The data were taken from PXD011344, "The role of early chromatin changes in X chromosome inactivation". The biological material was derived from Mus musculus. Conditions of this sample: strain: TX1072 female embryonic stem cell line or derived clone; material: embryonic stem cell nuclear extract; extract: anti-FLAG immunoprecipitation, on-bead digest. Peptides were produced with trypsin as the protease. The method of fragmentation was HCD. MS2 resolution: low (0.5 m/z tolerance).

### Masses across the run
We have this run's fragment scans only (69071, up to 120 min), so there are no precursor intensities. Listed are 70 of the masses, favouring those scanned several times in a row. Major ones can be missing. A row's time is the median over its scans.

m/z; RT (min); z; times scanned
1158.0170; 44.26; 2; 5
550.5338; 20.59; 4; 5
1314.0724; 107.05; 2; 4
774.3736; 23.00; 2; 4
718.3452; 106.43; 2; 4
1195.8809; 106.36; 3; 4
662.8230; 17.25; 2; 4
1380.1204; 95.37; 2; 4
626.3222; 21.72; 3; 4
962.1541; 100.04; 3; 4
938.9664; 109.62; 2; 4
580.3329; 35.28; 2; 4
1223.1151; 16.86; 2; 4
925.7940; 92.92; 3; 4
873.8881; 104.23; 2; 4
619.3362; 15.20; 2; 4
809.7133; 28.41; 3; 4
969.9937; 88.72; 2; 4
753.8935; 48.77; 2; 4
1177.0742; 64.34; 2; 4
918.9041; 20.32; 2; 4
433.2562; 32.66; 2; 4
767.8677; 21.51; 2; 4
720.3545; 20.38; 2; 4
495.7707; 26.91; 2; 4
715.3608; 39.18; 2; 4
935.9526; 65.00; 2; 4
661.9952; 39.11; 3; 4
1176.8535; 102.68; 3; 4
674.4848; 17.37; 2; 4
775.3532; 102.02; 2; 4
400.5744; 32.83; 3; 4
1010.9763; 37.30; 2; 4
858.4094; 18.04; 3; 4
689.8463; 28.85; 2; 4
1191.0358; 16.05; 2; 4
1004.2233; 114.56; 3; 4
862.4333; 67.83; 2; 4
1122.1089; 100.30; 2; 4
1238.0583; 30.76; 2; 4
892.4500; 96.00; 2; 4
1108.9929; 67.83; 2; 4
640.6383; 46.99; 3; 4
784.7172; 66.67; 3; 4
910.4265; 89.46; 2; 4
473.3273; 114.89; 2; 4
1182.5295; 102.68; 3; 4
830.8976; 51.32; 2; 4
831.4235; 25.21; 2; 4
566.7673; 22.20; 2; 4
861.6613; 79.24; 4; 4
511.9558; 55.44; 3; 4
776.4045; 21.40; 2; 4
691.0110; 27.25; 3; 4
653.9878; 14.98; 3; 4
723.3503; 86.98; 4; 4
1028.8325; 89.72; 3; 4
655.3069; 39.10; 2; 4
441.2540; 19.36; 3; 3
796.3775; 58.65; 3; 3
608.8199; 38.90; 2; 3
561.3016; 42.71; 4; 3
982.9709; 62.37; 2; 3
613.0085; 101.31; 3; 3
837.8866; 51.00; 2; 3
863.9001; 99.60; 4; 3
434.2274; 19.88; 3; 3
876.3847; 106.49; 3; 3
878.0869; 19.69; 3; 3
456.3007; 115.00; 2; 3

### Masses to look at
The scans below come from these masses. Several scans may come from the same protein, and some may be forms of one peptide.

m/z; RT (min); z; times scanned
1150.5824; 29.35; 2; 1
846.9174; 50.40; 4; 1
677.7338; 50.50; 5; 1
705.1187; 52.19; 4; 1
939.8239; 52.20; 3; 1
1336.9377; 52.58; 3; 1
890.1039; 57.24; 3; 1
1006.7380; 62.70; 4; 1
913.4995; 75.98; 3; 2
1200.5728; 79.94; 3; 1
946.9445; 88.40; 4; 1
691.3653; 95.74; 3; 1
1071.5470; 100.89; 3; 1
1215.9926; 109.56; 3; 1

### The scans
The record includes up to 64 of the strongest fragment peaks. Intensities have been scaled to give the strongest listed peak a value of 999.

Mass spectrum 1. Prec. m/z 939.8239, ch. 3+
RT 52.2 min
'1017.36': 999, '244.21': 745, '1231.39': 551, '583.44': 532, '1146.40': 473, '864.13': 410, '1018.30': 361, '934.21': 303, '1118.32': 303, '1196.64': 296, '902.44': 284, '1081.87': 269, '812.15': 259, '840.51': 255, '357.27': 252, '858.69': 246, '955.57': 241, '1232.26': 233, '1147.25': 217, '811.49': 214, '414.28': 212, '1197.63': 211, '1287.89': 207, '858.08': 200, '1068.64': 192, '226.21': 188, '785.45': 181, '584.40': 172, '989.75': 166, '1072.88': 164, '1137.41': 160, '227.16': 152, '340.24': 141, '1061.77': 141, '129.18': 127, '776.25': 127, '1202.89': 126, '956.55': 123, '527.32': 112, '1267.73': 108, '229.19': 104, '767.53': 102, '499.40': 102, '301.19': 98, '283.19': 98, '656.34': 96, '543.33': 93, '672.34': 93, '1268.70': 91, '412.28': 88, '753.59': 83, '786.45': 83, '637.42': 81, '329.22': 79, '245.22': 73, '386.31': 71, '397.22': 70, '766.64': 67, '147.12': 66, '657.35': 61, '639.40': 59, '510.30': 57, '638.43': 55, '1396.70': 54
Candidate sequences: {"IDQGLEEPGKEPKEAGALDSGIPELPK": "almost certain, 99%"}
Source protein: Nestin (Nes, Q6P5H2)
Matched peaks:
129.18 → y1-H2O
147.12 → y1
226.21 → y2-H2O
229.19 → b2
244.21 → y2
329.22 → a3
340.24 → b3-NH3 or y3-NH3
357.27 → y3 or b3
386.31 → a4
397.22 → b4-NH3
414.28 → b4
510.30 → b5-NH3
527.32 → b5
583.44 → y5
584.40 → y5 isotope
639.40 → b6-NH3
656.34 → b6
753.59 → y7
776.25 → b14++
785.45 → b7
786.45 → b7 isotope
811.49 → b15++ or y16++
840.51 → y8
864.13 → y25+++
902.44 → y26+++
934.21 → precursor-H2O+++
955.57 → y9
956.55 → y9 isotope
989.75 → b19++
1017.36 → y20++
1061.77 → b21++
1068.64 → y10
1081.87 → y21++
1118.32 → b22++
1146.40 → y22++
1196.64 → b11 or y12
1202.89 → y23++
1231.39 → y24++ or b24++
1267.73 → y13
1268.70 → y13 isotope
1287.89 → b25++
1396.70 → y14

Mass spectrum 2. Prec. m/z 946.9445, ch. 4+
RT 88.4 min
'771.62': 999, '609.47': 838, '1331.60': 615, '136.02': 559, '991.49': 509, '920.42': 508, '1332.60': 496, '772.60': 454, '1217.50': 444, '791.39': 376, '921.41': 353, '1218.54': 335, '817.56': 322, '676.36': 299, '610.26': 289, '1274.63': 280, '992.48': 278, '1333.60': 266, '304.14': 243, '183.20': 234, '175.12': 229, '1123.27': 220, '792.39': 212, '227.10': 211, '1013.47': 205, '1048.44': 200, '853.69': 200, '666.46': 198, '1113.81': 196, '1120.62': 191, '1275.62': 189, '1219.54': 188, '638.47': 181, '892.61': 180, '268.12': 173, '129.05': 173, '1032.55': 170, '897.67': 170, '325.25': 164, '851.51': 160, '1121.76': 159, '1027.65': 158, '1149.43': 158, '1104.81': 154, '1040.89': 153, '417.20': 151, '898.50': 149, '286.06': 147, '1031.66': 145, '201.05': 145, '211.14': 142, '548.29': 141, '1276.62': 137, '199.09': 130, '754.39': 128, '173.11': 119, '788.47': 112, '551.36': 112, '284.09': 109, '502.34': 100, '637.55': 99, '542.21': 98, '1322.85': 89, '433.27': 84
Candidate sequences: {"SSEEQNLESLITFKEESQYPLGGPEAEDQMLER picked at isotope +1": "highly likely, 85%", "none of these": "less likely, 15%"}
Source protein: Nestin (Nes, Q6P5H2)
Matched peaks:
136.02 → immonium Y
175.12 → y1 or b2
286.06 → b3-H2O or y2-H2O
304.14 → y2 or b3
417.20 → y3
433.27 → b4
548.29 → y4
609.47 → y10++
666.46 → y12++ or b12++
676.36 → y5
771.62 → y14++
788.47 → b7
791.39 → y6
792.39 → y6 isotope
920.42 → y7
921.41 → y7 isotope
991.49 → y8
992.48 → y8 isotope
1120.62 → y9
1121.76 → y9 isotope
1217.50 → y10
1218.54 → y10 isotope
1274.63 → y11
1275.62 → y11 isotope
1331.60 → y12 or b12

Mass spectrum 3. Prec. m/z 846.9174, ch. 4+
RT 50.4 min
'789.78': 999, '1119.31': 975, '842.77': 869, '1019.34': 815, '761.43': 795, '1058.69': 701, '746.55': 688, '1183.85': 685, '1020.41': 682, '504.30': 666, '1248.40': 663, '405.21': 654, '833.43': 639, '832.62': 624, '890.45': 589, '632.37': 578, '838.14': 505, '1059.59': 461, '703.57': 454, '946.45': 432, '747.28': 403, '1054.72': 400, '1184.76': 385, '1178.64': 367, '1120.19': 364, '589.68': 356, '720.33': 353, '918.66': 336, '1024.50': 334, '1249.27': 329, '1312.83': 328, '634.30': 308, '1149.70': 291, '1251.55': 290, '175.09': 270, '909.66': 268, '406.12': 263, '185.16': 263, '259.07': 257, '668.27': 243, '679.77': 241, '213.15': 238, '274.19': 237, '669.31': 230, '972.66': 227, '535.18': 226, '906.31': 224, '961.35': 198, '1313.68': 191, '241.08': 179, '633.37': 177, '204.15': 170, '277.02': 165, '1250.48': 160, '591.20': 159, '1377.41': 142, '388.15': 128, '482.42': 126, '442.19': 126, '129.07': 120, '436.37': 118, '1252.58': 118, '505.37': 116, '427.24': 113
Candidate sequences: {"IVNHLEKESQEFLRSPEAEEEEEQVMVR": "almost certain, 99%"}
Source protein: Nestin (Nes, Q6P5H2)
Matched peaks:
175.09 → y1
185.16 → a2
213.15 → b2
274.19 → y2
388.15 → y3-NH3
405.21 → y3
482.42 → b8++
504.30 → y4
505.37 → y4 isotope
632.37 → y5
633.37 → y5 isotope
679.77 → b17+++
703.57 → b18+++
746.55 → b19+++
761.43 → y6
789.78 → b20+++
832.62 → b21+++
842.77 → precursor-H2O++++
890.45 → y7
906.31 → b15++
909.66 → y15++
918.66 → b23+++
961.35 → b24+++
1019.34 → y8 or b17++
1054.72 → b18++
1119.31 → b19++
1178.64 → b10
1183.85 → b20++
1248.40 → b21++
1312.83 → b22++
1377.41 → b23++

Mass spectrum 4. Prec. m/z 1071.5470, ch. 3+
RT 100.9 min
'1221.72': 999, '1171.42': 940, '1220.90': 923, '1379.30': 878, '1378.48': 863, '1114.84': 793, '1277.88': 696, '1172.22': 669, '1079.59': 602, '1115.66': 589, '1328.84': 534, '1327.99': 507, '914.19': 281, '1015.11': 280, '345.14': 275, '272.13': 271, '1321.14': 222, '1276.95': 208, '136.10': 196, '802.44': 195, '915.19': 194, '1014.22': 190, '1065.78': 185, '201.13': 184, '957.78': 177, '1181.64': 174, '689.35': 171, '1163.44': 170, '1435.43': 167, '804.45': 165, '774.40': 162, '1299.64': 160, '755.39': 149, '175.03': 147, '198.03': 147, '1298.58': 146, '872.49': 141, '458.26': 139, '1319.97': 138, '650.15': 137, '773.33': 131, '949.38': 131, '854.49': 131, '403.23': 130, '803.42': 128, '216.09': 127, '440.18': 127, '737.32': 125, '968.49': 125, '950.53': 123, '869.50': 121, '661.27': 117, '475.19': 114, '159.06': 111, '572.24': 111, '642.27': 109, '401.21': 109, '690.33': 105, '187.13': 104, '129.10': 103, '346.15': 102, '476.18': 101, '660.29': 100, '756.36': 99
Candidate sequences: {"GSAEITTLVLAENSPGRDSTEYFIIFEPR": "almost certain, 99%"}
Source protein: Structural maintenance of chromosomes flexible hinge domain-containing protein 1 (Smchd1, Q6P5D8)
Matched peaks:
136.10 → immonium Y
175.03 → y1
198.03 → b3-H2O
201.13 → y3++
216.09 → b3
272.13 → y2
345.14 → b4
401.21 → y3
440.18 → b5-H2O
458.26 → b5
642.27 → b7-H2O
660.29 → b7
661.27 → y5
755.39 → b8-H2O
773.33 → b8
774.40 → y6
854.49 → b9-H2O
872.49 → b9
914.19 → y15++
957.78 → y16++
1065.78 → precursor-H2O+++
1114.84 → y19++
1171.42 → y20++
1220.90 → y21++
1276.95 → b24++ or y22++
1299.64 → b13
1327.99 → y23++
1378.48 → y24++

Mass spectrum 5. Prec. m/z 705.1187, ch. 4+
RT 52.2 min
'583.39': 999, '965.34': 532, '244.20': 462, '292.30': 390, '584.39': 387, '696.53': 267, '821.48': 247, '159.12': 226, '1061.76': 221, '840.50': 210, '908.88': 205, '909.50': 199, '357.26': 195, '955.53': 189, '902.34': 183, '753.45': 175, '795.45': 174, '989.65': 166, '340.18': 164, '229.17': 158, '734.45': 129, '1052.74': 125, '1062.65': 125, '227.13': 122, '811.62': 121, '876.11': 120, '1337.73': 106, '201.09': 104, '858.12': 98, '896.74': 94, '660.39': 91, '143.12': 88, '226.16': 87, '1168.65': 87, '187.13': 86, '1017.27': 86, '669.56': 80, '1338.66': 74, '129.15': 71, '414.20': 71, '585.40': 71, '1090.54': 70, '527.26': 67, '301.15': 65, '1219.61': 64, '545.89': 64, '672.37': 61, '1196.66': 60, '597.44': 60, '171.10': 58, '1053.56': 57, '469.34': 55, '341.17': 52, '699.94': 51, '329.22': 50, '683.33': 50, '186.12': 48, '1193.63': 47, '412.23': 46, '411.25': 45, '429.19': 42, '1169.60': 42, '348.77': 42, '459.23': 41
The same neutral mass as scan 1, in a different charge state and at about the same time. Recurring here: scan 1's b21++, y2, y5, y7, y8, y9, y20++ and y26+++.
Candidate sequences: {"IDQGLEEPGKEPKEAGALDSGIPELPK": "almost certain, 99%"}
Source protein: Nestin (Nes, Q6P5H2)
Matched peaks:
129.15 → y1-H2O
201.09 → a2
226.16 → y2-H2O
227.13 → y2-NH3
229.17 → b2
244.20 → y2
292.30 → y5++
329.22 → a3
340.18 → b3-NH3 or y3-NH3
348.77 → y6++
357.26 → y3
414.20 → b4
469.34 → y4-NH3
527.26 → b5
583.39 → y5
584.39 → y5 isotope
660.39 → b19+++
696.53 → y6
753.45 → y7
811.62 → y16++ or b15++
821.48 → y24+++ or b24+++
840.50 → y8
876.11 → y17++
902.34 → y26+++
955.53 → y9
989.65 → b19++
1017.27 → y20++
1052.74 → b21-H2O++
1061.76 → b21++
1168.65 → a11
1193.63 → y23-H2O++

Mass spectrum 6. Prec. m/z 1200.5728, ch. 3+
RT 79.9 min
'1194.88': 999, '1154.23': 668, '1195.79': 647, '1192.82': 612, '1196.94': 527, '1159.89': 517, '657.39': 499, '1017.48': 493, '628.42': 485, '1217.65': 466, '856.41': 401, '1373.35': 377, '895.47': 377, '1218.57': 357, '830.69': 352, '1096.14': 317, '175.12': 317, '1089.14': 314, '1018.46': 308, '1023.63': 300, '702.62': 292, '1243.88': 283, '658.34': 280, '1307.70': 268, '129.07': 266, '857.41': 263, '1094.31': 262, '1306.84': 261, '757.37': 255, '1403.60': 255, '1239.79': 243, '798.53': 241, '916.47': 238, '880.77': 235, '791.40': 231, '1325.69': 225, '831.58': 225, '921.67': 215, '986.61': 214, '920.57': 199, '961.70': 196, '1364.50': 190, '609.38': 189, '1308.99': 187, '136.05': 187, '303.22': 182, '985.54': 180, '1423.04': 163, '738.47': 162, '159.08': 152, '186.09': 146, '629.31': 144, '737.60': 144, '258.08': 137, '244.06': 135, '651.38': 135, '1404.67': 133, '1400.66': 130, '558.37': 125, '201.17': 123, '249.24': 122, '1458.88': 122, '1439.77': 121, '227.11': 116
Candidate sequences: {"GQGGEEKAVEEGELLQDAVGEAWSLGSSEPKEQR": "almost certain, 99%"}
Source protein: Nestin (Nes, Q6P5H2)
Matched peaks:
159.08 → immonium W
175.12 → y1
186.09 → b2
303.22 → y2
609.38 → y11++
657.39 → y5
702.62 → y12++
757.37 → b8
856.41 → b9
857.41 → b9 isotope
961.70 → b19-H2O++
985.54 → b10
1017.48 → y9
1018.46 → y9 isotope
1094.31 → y20++
1194.88 → precursor-H2O+++
1217.65 → y11
1218.57 → y11 isotope
1243.88 → y23++
1403.60 → y12
1404.67 → y12 isotope

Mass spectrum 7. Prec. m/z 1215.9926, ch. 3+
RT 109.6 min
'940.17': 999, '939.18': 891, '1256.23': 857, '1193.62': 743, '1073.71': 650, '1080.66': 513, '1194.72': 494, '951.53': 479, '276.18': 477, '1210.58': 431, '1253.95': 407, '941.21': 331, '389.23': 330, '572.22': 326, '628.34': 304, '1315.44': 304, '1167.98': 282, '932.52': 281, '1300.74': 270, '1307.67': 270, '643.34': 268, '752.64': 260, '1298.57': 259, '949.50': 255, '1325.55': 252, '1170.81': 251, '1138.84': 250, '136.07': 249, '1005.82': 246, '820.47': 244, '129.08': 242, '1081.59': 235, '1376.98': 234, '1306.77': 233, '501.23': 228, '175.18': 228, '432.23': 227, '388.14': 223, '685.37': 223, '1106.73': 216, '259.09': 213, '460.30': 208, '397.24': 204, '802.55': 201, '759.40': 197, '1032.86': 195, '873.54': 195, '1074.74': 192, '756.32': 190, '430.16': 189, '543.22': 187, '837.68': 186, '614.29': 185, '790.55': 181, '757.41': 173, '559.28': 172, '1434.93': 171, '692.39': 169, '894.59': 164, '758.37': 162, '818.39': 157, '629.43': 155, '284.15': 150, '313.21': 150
Candidate sequences: {"FQLAVEALEQEKQGLQSQIAQILEGGQQLAHLK": "almost certain, 99%"}
Source protein: Nestin (Nes, Q6P5H2)
Matched peaks:
129.08 → y1-H2O
259.09 → b2-NH3
276.18 → b2
389.23 → b3
397.24 → y3
432.23 → a4
460.30 → b4
559.28 → b5
692.39 → y6-NH3 or y19+++
759.40 → b7
820.47 → y7-NH3
894.59 → y8
951.53 → y9
1080.66 → y10
1081.59 → y10 isotope
1106.73 → b20++
1170.81 → b21++
1193.62 → y11
1306.77 → y12
1376.98 → b25++
1434.93 → y13

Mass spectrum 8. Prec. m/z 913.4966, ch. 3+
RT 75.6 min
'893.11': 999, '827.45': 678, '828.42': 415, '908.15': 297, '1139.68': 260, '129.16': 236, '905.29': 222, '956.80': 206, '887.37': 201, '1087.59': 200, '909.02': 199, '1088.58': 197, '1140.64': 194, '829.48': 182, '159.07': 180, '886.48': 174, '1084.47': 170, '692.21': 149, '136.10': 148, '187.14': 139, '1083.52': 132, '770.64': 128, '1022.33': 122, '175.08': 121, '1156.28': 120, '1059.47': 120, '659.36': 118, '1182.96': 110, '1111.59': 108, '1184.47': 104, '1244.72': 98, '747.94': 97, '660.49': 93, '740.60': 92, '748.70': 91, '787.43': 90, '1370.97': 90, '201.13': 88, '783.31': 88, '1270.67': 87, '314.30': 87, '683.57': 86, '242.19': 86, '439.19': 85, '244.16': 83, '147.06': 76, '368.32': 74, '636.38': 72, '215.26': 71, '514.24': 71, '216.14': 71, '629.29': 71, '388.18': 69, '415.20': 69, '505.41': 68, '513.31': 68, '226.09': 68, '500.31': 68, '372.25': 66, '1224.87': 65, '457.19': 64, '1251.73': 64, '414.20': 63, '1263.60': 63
Candidate sequences: {"TINQIRQDAVKDLGVFIPAPMAQGR": "highly likely, 85%", "none of these": "less likely, 15%"}
Matched peaks:
175.08 → y1
187.14 → a2
439.19 → b4-H2O
457.19 → b4
629.29 → y18+++
659.36 → y6
692.21 → b12++
827.45 → y8
828.42 → y8 isotope
956.80 → b17++
1087.59 → y10
1111.59 → a10
1139.68 → b10
1140.64 → b10 isotope

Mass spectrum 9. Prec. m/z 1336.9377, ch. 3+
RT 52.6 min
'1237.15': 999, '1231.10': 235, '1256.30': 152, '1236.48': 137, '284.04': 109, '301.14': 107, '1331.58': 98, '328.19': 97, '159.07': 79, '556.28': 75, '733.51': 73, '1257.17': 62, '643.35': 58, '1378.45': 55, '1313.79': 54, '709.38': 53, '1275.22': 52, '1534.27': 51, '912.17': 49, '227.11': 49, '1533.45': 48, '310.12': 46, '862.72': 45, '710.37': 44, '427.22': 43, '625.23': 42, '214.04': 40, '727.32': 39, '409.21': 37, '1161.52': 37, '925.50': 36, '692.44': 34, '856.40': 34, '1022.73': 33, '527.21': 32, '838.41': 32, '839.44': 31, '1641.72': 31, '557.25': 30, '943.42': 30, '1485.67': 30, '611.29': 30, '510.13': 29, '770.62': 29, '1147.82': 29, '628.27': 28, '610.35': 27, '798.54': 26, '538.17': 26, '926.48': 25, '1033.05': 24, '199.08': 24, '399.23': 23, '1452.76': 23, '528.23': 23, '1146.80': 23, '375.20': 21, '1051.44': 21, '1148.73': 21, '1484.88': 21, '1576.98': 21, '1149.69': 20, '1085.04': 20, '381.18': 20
Candidate sequences: {"WNPETVESPGGVEDSQQCLEVEEGPEREQHQESLR picked at isotope +1": "more likely than not, 65%", "WNPETVESPGGVEDSQQCLEVEEGPEREQHQ[Deamidated]ESLR": "less likely, 15%", "none of these": "less likely, 20%"}
Source protein: Nestin (Nes, Q6P5H2), if the peptide is right
Matched peaks under the best match:
284.04 → b2-NH3
301.14 → b2
375.20 → y3
381.18 → b3-NH3
510.13 → b4-NH3
527.21 → b4
610.35 → b5-H2O
611.29 → b5-NH3
628.27 → b5
709.38 → b6-H2O
727.32 → b6
733.51 → y12++
838.41 → b7-H2O
856.40 → b7
925.50 → b8-H2O
943.42 → b8
1033.05 → y17++
1236.48 → b12-NH3
1256.30 → y21++
1313.79 → y22++
1378.45 → y23++
1484.88 → y26++
1533.45 → y27++

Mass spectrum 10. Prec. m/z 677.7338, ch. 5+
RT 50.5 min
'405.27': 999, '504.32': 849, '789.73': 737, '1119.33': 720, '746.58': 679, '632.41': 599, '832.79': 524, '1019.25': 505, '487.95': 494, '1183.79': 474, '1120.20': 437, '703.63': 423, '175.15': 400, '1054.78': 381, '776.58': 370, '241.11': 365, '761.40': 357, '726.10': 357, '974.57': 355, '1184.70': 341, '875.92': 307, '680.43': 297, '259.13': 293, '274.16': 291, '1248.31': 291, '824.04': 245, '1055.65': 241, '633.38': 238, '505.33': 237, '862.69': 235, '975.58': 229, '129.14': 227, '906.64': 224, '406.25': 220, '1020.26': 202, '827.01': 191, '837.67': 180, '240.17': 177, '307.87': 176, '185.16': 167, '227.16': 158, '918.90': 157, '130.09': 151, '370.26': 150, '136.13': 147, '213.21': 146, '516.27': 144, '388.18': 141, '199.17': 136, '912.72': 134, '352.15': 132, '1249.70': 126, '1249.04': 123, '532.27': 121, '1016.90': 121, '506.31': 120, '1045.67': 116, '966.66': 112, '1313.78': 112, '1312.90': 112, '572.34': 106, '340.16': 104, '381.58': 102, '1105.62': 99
Same neutral mass as scan 3, at another charge and at about the same time. Recurring here: that scan's b21+++, b22++, y1, y2, y3, y4, y5 and y6.
Candidate sequences: {"IVNHLEKESQEFLRSPEAEEEEEQVMVR": "almost certain, 99%"}
Source protein: Nestin (Nes, Q6P5H2)
Matched peaks:
175.15 → y1
185.16 → a2
213.21 → b2
274.16 → y2
388.18 → y3-NH3
405.27 → y3
406.25 → y3 isotope
504.32 → y4
505.33 → y4 isotope
632.41 → y5
633.38 → y5 isotope
703.63 → b18+++
746.58 → b19+++
761.40 → y6
789.73 → b20+++
832.79 → b21+++
862.69 → b14++
974.57 → y24+++
1019.25 → b17++
1045.67 → b18-H2O++
1054.78 → b18++
1119.33 → b19++
1183.79 → b20++
1248.31 → b21++
1312.90 → b22++

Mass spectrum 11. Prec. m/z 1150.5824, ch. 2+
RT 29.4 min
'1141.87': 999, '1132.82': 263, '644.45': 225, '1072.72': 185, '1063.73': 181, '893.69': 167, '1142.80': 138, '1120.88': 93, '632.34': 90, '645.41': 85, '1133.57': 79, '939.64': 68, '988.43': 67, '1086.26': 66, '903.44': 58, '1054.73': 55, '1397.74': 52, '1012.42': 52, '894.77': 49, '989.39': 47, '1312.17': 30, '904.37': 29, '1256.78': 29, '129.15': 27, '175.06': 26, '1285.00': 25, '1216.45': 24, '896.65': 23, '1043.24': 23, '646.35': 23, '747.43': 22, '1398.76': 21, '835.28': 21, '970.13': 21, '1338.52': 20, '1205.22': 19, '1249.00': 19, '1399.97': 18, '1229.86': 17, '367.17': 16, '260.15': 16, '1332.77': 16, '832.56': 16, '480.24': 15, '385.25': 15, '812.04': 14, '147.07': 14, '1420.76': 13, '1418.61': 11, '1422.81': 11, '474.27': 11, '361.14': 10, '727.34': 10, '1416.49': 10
Candidate sequences: {"ESRLEVQQLQADRDSLQER": "highly likely, 90%"}
Source protein: Nestin (Nes, Q6P5H2)
Matched peaks:
175.06 → y1
632.34 → y5
747.43 → y6
903.44 → y7
904.37 → y7 isotope
1063.73 → b18++
1086.26 → y18++
1141.87 → precursor-H2O++
1397.74 → b12
1398.76 → b12 isotope

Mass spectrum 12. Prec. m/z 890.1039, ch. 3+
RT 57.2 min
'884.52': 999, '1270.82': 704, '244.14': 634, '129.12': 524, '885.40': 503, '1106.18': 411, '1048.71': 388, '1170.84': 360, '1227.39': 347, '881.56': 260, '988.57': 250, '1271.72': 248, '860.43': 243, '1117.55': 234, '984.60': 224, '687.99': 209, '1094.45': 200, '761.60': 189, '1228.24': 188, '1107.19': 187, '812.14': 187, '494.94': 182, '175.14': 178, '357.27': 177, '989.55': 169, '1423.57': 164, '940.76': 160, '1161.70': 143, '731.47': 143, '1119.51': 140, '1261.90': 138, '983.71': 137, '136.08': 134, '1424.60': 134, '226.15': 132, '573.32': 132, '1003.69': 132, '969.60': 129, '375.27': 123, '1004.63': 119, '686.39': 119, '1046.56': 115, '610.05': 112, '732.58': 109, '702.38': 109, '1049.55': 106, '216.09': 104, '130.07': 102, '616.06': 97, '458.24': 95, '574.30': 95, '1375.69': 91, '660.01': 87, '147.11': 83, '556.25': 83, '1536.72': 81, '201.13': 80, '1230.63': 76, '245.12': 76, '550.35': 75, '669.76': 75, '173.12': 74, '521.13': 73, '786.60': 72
Candidate sequences: {"KSLEDESQETFGSLEKENLESLR": "almost certain, 99%"}
Source protein: Nestin (Nes, Q6P5H2)
Matched peaks:
175.14 → y1
216.09 → b2
357.27 → y3-H2O
375.27 → y3
458.24 → b4
494.94 → y8++
550.35 → y9-H2O++
556.25 → b5-NH3
573.32 → b5
616.06 → y10++
687.99 → y12++
702.38 → b6
731.47 → y6
761.60 → y13++
812.14 → y14++
860.43 → y7
884.52 → precursor-H2O+++
940.76 → y16++
969.60 → b17++
988.57 → y8
989.55 → y8 isotope
1046.56 → b9
1048.71 → y18++
1106.18 → y19++
1117.55 → y9
1119.51 → a10
1161.70 → y20-H2O++
1170.84 → y20++
1227.39 → y21++
1230.63 → y10
1270.82 → y22++

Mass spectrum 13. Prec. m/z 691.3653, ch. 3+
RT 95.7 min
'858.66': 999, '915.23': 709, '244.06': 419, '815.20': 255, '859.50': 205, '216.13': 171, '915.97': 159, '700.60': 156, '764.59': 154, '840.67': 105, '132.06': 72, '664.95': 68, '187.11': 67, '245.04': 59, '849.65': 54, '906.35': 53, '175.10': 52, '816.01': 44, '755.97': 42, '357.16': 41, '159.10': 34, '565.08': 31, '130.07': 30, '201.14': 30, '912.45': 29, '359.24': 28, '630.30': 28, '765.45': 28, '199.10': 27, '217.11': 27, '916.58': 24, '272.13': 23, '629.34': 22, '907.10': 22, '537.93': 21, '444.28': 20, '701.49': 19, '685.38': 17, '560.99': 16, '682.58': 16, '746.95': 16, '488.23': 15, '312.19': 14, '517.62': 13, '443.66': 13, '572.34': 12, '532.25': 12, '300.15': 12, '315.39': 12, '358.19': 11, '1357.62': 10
Candidate sequences: {"GWLSTQAAELERELEALR": "almost certain, 99%"}
Source protein: Nestin (Nes, Q6P5H2)
Matched peaks:
159.10 → immonium W
175.10 → y1
216.13 → a2
244.06 → b2
357.16 → b3
358.19 → b3 isotope
359.24 → y3
565.08 → y9++
629.34 → y10++
664.95 → y11++
700.60 → y12++
764.59 → y13++
815.20 → y14++ or b8
858.66 → y15++
915.23 → y16++

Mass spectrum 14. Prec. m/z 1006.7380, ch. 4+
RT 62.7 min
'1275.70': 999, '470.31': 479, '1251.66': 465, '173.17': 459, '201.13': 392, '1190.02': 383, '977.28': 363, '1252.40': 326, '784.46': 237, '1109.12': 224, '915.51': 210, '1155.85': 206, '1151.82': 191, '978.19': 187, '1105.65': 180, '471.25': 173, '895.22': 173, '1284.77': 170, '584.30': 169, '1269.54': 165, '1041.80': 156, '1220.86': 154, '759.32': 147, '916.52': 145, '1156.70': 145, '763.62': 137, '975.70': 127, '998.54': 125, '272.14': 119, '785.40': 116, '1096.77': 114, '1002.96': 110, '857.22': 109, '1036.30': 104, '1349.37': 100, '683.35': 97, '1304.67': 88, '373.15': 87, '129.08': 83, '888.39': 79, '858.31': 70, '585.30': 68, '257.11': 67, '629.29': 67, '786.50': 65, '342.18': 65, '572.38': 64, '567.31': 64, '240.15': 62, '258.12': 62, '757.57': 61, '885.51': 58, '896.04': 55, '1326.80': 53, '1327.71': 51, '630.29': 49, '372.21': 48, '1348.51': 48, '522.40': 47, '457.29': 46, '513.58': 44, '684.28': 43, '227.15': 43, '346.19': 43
Candidate sequences: {"SLAGQDQEEQKLEQETQQ[Deamidated]PLRAVEDEQMTVNPPEK": "about even, 50%", "SLAGQDQEEQKLEQETQ[Deamidated]QPLRAVEDEQMTVNPPEK": "less likely, 15%", "SLAGQDQEEQKLEQETQQPLRAVEDEQMTVNPPEK picked at isotope +1": "less likely, 10%", "SLAGQDQEEQKLEQETQQPLRAVEDEQ[Deamidated]MTVNPPEK": "less likely, 10%", "none of these": "less likely, 15%"}
Source protein: Nestin (Nes, Q6P5H2)
Matched peaks under the best match:
129.08 → y1-H2O
173.17 → a2
201.13 → b2
272.14 → b3
342.18 → y6++
373.15 → y3
457.29 → b5
470.31 → y4
471.25 → y4 isotope
522.40 → y9++
567.31 → y5-NH3
572.38 → b6
584.30 → y5
585.30 → y5 isotope
683.35 → y6 or b7-NH3
784.46 → y7
785.40 → y7 isotope
915.51 → y8
916.52 → y8 isotope
977.28 → y17++
1041.80 → y18++
1096.77 → y19-H2O++
1105.65 → y19++
1151.82 → y29+++
1190.02 → y30+++
1220.86 → y21++
1251.66 → y32+++
1269.54 → y11-H2O or y33-H2O+++
1275.70 → y33+++ or y22-H2O++
1284.77 → y22++
1304.67 → b23++
1327.71 → b12
1349.37 → y23++

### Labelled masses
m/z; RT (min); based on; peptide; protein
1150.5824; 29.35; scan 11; ESRLEVQQLQADRDSLQER; Nes
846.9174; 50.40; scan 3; IVNHLEKESQEFLRSPEAEEEEEQVMVR; Nes
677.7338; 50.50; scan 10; IVNHLEKESQEFLRSPEAEEEEEQVMVR; Nes
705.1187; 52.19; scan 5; IDQGLEEPGKEPKEAGALDSGIPELPK; Nes
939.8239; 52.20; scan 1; IDQGLEEPGKEPKEAGALDSGIPELPK; Nes
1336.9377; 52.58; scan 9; WNPETVESPGGVEDSQQCLEVEEGPEREQHQESLR picked at isotope +1 (uncertain); Nes, if the peptide is right
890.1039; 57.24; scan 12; KSLEDESQETFGSLEKENLESLR; Nes
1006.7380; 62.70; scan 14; SLAGQDQEEQKLEQETQQ[Deamidated]PLRAVEDEQMTVNPPEK (modification uncertain); Nes
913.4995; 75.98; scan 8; TINQIRQDAVKDLGVFIPAPMAQGR; -
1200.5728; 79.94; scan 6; GQGGEEKAVEEGELLQDAVGEAWSLGSSEPKEQR; Nes
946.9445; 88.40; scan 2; SSEEQNLESLITFKEESQYPLGGPEAEDQMLER picked at isotope +1; Nes
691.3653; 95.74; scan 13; GWLSTQAAELERELEALR; Nes
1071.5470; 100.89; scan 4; GSAEITTLVLAENSPGRDSTEYFIIFEPR; Smchd1
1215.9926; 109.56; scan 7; FQLAVEALEQEKQGLQSQIAQILEGGQQLAHLK; Nes

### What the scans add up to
- Scans 1, 2, 3, 5, 6, 7, 10, 11, 12, 13 and 14: 9 peptides of Nestin (Nes, Q6P5H2). These scans cover residues 124-141, 221-239, 261-293, 644-676, 949-976, 1009-1066, 1264-1297 and 1390-1416 of its 1864 residues. Scan 9 may belong here too.